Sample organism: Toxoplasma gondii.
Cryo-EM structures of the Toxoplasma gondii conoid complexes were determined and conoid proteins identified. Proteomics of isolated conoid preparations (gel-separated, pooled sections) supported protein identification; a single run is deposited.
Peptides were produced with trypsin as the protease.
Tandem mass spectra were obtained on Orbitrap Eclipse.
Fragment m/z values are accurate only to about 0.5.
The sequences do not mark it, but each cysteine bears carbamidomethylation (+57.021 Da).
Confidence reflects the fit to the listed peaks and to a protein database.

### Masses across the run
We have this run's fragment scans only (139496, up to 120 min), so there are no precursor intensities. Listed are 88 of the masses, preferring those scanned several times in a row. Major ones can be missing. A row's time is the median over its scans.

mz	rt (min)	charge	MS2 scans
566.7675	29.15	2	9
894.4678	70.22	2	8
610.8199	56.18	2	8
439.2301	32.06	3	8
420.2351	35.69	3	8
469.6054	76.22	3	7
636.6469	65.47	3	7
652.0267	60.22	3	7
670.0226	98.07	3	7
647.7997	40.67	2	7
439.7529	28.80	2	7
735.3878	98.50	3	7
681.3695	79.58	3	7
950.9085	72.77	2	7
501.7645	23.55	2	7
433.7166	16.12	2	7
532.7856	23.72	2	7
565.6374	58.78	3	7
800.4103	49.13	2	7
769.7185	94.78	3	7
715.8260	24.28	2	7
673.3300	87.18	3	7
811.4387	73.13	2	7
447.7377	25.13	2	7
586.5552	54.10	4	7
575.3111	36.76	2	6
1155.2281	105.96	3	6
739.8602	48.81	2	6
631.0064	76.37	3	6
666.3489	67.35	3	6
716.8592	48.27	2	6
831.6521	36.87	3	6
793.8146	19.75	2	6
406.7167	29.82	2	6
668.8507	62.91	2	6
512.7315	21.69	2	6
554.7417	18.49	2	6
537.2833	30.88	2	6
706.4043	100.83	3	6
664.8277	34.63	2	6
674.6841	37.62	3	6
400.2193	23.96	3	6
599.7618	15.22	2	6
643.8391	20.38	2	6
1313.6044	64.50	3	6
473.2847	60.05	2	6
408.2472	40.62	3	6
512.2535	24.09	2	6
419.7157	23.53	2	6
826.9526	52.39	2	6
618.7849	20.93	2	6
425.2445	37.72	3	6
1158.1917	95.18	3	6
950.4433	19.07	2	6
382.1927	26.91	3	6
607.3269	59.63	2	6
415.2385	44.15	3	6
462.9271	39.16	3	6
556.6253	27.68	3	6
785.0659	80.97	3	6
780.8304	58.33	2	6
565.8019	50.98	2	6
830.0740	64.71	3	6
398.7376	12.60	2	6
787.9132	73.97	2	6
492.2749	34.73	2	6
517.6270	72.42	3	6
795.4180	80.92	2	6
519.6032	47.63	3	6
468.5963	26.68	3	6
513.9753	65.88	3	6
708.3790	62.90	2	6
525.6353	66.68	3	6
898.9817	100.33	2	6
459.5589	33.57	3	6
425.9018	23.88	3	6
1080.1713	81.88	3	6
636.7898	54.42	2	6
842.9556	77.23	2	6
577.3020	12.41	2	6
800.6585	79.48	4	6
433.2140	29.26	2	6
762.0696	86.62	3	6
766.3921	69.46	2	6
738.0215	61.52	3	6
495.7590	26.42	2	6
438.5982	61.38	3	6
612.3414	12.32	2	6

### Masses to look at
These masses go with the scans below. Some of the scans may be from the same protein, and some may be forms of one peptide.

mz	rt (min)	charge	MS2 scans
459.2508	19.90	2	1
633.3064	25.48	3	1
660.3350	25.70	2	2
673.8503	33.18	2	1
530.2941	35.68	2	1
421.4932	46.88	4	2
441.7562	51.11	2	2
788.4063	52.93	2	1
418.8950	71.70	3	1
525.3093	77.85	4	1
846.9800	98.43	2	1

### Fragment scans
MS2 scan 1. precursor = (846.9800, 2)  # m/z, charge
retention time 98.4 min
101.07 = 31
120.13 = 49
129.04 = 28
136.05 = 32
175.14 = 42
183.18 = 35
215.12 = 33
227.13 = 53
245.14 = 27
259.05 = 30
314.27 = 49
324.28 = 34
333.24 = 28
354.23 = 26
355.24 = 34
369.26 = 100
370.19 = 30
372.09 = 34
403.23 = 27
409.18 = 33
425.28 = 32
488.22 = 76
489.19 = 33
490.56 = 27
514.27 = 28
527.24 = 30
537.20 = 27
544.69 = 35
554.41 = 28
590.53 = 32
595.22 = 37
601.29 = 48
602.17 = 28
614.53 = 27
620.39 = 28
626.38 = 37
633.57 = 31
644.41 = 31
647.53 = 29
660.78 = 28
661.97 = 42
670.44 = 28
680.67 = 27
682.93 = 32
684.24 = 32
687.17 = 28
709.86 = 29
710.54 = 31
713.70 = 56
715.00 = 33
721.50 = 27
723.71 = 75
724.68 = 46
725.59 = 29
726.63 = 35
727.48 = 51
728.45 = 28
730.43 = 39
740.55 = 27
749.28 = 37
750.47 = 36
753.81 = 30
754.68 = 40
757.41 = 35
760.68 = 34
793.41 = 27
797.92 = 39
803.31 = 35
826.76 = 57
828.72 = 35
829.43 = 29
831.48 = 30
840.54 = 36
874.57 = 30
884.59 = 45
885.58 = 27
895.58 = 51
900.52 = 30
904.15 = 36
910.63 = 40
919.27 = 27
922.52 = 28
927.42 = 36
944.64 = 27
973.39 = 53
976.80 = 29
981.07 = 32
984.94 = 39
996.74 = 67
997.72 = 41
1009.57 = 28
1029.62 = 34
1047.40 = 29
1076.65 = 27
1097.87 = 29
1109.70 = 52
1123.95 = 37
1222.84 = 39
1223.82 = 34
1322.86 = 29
Peptide matches: {"EELVLLGVIGSVDPPR": 0.90}
What each peak is:
m/z 175.14: y1
m/z 369.26: y3
m/z 670.44: y6
m/z 727.48: y7
m/z 840.54: y8
m/z 996.74: y10
m/z 1109.70: y11
m/z 1222.84: y12
m/z 259.05: b2
m/z 372.09: b3
m/z 754.68: b7
m/z 922.52: y9-NH3
m/z 354.23: b3-H2O
m/z 370.19: y3 isotope
m/z 728.45: y7 isotope
m/z 997.72: y10 isotope
m/z 1223.82: y12 isotope

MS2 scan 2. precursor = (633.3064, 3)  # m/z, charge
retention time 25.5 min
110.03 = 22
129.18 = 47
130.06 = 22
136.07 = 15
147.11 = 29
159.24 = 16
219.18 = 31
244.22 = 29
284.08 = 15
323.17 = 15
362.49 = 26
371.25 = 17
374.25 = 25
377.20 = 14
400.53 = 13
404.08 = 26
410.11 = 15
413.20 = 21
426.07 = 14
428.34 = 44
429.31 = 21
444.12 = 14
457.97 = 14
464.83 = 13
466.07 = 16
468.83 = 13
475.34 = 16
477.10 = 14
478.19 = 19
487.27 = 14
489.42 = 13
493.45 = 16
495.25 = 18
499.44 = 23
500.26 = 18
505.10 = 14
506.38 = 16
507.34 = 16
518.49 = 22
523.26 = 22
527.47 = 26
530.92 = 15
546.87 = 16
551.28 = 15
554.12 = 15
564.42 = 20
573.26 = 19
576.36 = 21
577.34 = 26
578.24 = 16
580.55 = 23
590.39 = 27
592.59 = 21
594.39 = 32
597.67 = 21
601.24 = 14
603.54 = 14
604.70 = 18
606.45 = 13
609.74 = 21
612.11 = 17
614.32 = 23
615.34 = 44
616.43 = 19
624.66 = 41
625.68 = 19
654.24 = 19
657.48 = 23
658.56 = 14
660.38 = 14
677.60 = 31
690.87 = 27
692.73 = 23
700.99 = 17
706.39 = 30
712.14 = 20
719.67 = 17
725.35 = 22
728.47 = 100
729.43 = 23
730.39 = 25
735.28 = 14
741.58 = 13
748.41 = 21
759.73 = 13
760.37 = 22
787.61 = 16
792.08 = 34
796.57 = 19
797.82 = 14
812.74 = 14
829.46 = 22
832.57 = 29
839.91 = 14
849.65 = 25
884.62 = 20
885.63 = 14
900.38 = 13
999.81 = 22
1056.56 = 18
Peptide matches: {"QGHTVAM(+15.99)TGDGVNDAPALK": 0.95}
What each peak is:
m/z 147.11: y1
m/z 428.34: y4
m/z 499.44: y5
m/z 614.32: y6
m/z 728.47: y7
m/z 884.62: y9
m/z 1056.56: y11
m/z 323.17: b3
m/z 523.26: b5
m/z 594.39: b6
m/z 371.25: b7++
m/z 129.18: y1-H2O
m/z 576.36: b6-H2O
m/z 729.43: y7 isotope

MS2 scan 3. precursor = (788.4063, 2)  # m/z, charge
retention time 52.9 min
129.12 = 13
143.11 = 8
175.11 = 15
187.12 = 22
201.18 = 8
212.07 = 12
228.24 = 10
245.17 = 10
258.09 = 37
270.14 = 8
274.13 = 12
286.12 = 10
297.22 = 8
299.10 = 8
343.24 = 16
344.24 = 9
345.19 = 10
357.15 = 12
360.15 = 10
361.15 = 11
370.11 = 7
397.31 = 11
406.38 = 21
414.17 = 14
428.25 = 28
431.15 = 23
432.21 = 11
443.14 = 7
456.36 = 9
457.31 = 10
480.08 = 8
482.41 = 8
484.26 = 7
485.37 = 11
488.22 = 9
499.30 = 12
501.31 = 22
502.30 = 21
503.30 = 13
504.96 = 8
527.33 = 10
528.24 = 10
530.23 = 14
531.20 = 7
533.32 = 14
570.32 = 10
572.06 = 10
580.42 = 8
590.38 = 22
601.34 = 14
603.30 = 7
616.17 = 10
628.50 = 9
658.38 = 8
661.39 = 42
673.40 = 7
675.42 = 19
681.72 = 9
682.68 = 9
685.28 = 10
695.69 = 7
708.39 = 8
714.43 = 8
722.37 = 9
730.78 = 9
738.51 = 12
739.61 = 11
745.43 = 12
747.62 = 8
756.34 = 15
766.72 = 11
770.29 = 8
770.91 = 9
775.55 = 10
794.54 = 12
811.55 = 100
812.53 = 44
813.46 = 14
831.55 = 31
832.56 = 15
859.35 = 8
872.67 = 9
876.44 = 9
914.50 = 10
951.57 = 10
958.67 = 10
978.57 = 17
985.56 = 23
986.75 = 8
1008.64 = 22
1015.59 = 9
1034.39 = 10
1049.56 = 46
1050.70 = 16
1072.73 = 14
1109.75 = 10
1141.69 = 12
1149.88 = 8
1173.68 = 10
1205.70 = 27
Peptide matches: {"AADIGVAM(+15.99)GIAGTDVAK": 0.99}
What each peak is:
m/z 533.32: y5
m/z 590.38: y6
m/z 661.39: y7
m/z 831.55: y9
m/z 978.57: y10
m/z 1049.56: y11
m/z 1205.70: y13
m/z 603.30: y13++
m/z 143.11: b2
m/z 258.09: b3
m/z 428.25: b5
m/z 527.33: b6
m/z 745.43: b8
m/z 129.12: y1-H2O
m/z 201.18: y2-NH3
m/z 580.42: b7-H2O
m/z 343.24: a4
m/z 499.30: a6
m/z 570.32: a7
m/z 832.56: y9 isotope
m/z 1050.70: y11 isotope

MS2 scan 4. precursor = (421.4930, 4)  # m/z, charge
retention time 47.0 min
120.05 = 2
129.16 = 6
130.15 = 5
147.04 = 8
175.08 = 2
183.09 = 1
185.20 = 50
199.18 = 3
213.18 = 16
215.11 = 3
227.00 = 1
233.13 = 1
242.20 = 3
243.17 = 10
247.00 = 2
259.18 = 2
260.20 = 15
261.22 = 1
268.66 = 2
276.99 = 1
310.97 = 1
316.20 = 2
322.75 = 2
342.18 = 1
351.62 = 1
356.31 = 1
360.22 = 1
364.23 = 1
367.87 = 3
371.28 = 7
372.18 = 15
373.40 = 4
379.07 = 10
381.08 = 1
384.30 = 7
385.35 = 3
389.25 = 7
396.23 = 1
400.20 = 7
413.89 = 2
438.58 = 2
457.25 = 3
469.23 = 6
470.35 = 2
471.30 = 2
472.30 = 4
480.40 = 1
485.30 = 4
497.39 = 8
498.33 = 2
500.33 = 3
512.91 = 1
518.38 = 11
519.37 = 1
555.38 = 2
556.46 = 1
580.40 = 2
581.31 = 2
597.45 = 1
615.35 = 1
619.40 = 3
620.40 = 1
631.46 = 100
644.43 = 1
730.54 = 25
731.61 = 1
Peptide matches: none found

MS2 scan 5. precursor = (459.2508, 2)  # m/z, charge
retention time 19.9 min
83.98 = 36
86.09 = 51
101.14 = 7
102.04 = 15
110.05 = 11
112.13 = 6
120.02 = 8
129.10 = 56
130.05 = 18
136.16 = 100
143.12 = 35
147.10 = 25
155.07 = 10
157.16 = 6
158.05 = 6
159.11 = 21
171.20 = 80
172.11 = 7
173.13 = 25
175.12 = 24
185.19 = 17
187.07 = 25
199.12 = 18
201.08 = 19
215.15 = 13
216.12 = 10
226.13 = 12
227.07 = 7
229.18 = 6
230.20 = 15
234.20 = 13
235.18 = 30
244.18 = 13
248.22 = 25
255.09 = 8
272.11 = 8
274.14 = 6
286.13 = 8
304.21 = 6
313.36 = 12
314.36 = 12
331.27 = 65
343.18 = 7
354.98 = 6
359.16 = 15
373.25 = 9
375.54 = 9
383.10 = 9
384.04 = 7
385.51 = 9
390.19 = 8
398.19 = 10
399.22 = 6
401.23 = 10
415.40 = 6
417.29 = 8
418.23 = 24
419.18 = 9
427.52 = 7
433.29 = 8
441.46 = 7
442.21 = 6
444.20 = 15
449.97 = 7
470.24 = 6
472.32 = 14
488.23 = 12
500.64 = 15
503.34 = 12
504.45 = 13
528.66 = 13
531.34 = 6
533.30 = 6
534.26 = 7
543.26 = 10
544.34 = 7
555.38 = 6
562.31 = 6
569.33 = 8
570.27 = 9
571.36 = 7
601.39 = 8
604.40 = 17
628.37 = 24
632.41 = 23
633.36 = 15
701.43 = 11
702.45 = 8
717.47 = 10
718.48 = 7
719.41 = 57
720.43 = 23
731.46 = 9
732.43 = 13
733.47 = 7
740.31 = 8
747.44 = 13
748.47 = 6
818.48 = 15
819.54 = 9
Peptide matches: {"VVDADGLTK": 0.98}
What each peak is:
m/z 147.10: y1
m/z 248.22: y2
m/z 418.23: y4
m/z 533.30: y5
m/z 604.40: y6
m/z 719.41: y7
m/z 818.48: y8
m/z 199.12: b2
m/z 129.10: y1-H2O
m/z 230.20: y2-H2O
m/z 343.18: y3-H2O
m/z 171.20: a2
m/z 286.13: a3
m/z 86.09: immonium L/I
m/z 419.18: y4 isotope
m/z 720.43: y7 isotope
m/z 819.54: y8 isotope

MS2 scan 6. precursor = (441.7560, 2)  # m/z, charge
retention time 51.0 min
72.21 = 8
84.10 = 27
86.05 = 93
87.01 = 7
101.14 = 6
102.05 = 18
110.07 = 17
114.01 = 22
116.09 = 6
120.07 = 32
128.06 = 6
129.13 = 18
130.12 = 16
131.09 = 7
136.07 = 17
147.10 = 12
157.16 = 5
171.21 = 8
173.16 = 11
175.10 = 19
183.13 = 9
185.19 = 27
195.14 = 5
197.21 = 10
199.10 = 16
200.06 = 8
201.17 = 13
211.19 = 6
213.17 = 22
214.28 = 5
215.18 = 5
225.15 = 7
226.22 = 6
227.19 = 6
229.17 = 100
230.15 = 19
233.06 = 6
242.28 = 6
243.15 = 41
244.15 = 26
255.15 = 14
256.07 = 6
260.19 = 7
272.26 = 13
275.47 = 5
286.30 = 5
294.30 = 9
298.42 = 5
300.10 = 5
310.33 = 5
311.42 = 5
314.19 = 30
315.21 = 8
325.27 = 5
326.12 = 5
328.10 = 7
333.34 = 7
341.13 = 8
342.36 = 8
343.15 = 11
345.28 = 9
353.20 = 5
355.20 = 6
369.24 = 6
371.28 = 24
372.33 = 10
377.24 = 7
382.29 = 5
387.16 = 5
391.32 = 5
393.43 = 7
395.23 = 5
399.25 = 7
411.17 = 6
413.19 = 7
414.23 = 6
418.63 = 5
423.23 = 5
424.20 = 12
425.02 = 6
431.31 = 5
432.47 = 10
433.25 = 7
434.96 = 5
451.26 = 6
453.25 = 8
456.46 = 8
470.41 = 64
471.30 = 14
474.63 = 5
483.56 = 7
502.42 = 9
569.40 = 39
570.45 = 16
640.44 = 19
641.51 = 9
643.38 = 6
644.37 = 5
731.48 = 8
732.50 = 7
Peptide matches: {"(+42.01)-AEAVVVPR": 0.99}
What each peak is:
m/z 175.10: y1
m/z 272.26: y2
m/z 371.28: y3
m/z 470.41: y4
m/z 569.40: y5
m/z 640.44: y6
m/z 114.01: b1
m/z 243.15: b2
m/z 314.19: b3
m/z 413.19: b4
m/z 157.16: y1-H2O
m/z 255.15: y2-NH3
m/z 225.15: b2-H2O
m/z 395.23: b4-H2O
m/z 86.05: a1
m/z 215.18: a2
m/z 72.21: immonium V
m/z 471.30: y4 isotope
m/z 570.45: y5 isotope
m/z 641.51: y6 isotope

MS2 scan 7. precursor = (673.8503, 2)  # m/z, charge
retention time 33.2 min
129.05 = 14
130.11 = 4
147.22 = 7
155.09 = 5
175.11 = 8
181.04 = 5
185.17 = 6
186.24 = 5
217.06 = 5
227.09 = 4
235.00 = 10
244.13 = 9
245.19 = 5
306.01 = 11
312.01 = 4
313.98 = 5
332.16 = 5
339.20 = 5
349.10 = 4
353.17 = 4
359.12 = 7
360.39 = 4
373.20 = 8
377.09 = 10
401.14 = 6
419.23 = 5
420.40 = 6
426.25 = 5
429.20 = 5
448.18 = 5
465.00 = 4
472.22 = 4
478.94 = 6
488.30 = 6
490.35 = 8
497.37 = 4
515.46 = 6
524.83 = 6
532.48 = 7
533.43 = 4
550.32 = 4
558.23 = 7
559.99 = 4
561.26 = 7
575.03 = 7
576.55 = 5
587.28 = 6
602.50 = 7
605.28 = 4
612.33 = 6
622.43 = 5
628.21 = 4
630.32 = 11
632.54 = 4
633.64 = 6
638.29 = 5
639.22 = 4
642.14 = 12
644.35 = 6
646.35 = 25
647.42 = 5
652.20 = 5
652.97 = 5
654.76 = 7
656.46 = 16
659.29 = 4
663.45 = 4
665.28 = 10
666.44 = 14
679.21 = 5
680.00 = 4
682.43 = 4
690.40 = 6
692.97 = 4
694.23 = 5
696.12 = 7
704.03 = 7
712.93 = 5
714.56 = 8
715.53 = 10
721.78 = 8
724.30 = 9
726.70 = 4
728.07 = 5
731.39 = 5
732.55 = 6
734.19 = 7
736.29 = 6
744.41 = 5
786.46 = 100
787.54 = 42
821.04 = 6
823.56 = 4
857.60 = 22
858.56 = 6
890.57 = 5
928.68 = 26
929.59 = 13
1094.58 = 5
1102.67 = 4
Peptide matches: {"LASM(+15.99)AAPGCVVVR": 0.99}
What each peak is:
m/z 175.11: y1
m/z 632.54: y5
m/z 786.46: y7
m/z 857.60: y8
m/z 928.68: y9
m/z 185.17: b2
m/z 419.23: b4
m/z 490.35: b5
m/z 561.26: b6
m/z 715.53: b8
m/z 244.13: a3
m/z 665.28: parent-H2O++
m/z 787.54: y7 isotope
m/z 858.56: y8 isotope
m/z 929.59: y9 isotope

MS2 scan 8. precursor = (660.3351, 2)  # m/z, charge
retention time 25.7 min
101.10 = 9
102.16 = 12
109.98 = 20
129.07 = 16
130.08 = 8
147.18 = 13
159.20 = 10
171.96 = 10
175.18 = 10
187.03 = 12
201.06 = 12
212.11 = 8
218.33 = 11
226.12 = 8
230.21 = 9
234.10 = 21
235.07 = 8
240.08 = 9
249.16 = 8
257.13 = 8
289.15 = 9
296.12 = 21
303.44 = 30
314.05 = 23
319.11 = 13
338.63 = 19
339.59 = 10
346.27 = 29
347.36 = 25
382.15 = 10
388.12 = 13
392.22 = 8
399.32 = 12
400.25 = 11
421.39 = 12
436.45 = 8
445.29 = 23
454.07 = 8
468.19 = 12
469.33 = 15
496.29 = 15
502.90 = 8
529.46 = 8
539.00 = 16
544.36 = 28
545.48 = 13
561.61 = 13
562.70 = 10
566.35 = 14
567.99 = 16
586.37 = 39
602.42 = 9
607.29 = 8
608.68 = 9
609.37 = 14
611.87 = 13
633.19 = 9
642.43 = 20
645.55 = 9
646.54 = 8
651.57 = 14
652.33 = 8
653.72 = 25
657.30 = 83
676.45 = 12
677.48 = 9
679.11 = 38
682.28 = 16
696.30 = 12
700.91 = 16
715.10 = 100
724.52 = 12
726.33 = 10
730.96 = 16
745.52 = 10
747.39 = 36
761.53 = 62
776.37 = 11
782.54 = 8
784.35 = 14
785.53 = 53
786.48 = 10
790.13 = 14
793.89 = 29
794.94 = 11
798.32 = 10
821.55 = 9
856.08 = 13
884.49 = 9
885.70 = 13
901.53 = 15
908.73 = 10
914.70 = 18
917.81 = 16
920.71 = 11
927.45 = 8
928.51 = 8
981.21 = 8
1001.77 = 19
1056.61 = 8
Peptide matches: {"GNM(+15.99)SEGAIVVGAAK": 0.99}
What each peak is:
m/z 147.18: y1
m/z 218.33: y2
m/z 289.15: y3
m/z 346.27: y4
m/z 445.29: y5
m/z 544.36: y6
m/z 657.30: y7
m/z 785.53: y9
m/z 914.70: y10
m/z 171.96: b2
m/z 319.11: b3
m/z 776.37: b8
m/z 388.12: b4-H2O
m/z 651.57: parent-H2O++
m/z 545.48: y6 isotope
m/z 786.48: y9 isotope

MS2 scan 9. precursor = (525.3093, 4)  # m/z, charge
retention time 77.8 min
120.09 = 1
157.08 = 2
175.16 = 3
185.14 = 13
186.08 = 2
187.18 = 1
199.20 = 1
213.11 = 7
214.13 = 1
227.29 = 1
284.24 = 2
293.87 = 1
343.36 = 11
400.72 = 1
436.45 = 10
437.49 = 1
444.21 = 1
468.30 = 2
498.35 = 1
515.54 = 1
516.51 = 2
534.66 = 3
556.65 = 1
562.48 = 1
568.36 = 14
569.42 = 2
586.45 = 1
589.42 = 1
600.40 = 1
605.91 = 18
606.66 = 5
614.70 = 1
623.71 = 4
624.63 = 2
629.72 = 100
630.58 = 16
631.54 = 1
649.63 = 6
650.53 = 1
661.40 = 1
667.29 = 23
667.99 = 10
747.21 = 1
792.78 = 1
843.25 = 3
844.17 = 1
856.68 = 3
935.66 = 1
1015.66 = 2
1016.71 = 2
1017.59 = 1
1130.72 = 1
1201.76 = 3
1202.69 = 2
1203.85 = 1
Peptide matches: {"VLALTFRPLTDADVAALRR": 0.99}
What each peak is:
m/z 175.16: y1
m/z 343.36: y6++
m/z 436.45: y8++
m/z 534.66: y14+++
m/z 629.72: y17+++
m/z 213.11: b2
m/z 157.08: y1-H2O
m/z 185.14: a2
m/z 568.36: y5-H2O or y15+++
m/z 667.29: y18+++ or y6-H2O

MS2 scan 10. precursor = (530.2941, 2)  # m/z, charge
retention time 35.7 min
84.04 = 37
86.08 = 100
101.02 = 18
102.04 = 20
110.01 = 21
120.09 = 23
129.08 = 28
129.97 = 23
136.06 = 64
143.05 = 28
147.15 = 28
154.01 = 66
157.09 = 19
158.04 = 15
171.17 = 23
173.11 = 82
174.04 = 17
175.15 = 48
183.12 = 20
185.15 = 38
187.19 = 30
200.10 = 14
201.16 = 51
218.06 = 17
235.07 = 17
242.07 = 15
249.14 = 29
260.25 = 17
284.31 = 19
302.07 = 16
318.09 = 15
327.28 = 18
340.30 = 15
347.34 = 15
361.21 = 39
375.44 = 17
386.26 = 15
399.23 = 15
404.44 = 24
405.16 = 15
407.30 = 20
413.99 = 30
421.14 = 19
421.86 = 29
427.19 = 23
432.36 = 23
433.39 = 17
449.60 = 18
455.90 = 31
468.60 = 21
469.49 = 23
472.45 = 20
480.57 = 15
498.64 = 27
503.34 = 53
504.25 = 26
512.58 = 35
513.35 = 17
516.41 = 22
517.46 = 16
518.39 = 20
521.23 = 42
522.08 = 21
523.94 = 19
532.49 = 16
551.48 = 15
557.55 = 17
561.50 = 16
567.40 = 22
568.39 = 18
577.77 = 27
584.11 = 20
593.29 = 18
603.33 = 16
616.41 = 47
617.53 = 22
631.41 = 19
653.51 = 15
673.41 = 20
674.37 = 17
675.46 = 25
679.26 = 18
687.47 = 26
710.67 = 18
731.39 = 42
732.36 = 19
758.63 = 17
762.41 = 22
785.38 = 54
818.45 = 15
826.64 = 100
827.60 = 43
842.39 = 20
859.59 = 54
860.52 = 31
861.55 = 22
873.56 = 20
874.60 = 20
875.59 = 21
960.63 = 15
Peptide matches: {"VSDAALAGSLR": 0.99}
What each peak is:
m/z 175.15: y1
m/z 375.44: y3
m/z 432.36: y4
m/z 503.34: y5
m/z 616.41: y6
m/z 687.47: y7
m/z 758.63: y8
m/z 873.56: y9
m/z 960.63: y10
m/z 187.19: b2
m/z 302.07: b3
m/z 521.23: parent-H2O++
m/z 86.08: immonium L/I
m/z 617.53: y6 isotope

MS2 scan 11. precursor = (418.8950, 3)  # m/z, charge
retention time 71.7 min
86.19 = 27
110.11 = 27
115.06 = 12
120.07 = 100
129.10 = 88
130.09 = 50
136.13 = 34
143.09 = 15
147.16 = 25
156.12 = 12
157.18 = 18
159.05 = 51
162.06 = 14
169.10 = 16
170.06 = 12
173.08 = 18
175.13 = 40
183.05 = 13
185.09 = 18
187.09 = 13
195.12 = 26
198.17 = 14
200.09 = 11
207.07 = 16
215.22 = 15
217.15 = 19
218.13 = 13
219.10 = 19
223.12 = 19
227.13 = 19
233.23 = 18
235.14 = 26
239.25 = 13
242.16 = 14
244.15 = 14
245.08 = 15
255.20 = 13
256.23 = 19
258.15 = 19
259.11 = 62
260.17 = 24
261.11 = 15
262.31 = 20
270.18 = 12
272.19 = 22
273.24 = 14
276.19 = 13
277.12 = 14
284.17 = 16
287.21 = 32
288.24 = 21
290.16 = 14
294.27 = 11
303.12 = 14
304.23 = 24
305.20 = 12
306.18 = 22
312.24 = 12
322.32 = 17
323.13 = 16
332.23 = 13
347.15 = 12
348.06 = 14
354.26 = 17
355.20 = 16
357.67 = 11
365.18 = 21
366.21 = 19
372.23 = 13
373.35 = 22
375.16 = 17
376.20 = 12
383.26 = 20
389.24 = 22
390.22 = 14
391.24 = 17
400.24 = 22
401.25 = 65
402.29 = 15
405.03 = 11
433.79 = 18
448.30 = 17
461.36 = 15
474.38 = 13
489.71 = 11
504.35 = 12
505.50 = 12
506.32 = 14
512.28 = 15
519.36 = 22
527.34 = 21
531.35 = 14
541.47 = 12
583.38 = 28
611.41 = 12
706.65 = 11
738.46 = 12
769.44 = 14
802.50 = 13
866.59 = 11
Peptide matches: {"LKFPWAM(+15.99)FAK": 0.90}
What each peak is:
m/z 147.16: y1
m/z 365.18: y3
m/z 512.28: y4
m/z 583.38: y5
m/z 769.44: y6
m/z 433.79: y7++
m/z 242.16: b2
m/z 389.24: b3
m/z 519.36: b8++
m/z 129.10: y1-H2O
m/z 372.23: b6++ or b3-NH3
m/z 120.07: immonium F
m/z 159.05: immonium W

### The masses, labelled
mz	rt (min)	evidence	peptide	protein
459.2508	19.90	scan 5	VVDADGLTK	P-type sodium-transporting ATPase4 (S8EPT0)
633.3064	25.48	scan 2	QGHTVAM(+15.99)TGDGVNDAPALK	P-type sodium-transporting ATPase4 (S8EPT0)
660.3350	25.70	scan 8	GNM(+15.99)SEGAIVVGAAK	P-type sodium-transporting ATPase4 (S8EPT0)
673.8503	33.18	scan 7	LASM(+15.99)AAPGCVVVR	P-type sodium-transporting ATPase4 (S8EPT0)
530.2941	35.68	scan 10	VSDAALAGSLR	Ubiquitin carboxyl-terminal hydrolase family 2 protein (S8F383)
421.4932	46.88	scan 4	unlabelled	-
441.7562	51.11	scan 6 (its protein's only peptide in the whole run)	(+42.01)-AEAVVVPR	Putative ubiquitin conjugating enzyme E2 (A0A7J6JXS9) (rests on one peptide)
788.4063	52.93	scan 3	AADIGVAM(+15.99)GIAGTDVAK	P-type sodium-transporting ATPase4 (S8EPT0)
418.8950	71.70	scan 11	LKFPWAM(+15.99)FAK	-
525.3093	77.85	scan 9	VLALTFRPLTDADVAALRR	P-type sodium-transporting ATPase4 (S8EPT0)
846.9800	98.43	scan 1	EELVLLGVIGSVDPPR	P-type sodium-transporting ATPase4 (S8EPT0)

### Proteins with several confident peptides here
- Scans 1, 2, 3, 5, 7, 8 and 9: 7 peptides of P-type sodium-transporting ATPase4 (TGME49_278660, S8EPT0). These scans cover residues 286-298, 536-544, 635-648, 770-788, 805-820 and 918-953 of its 1338 residues.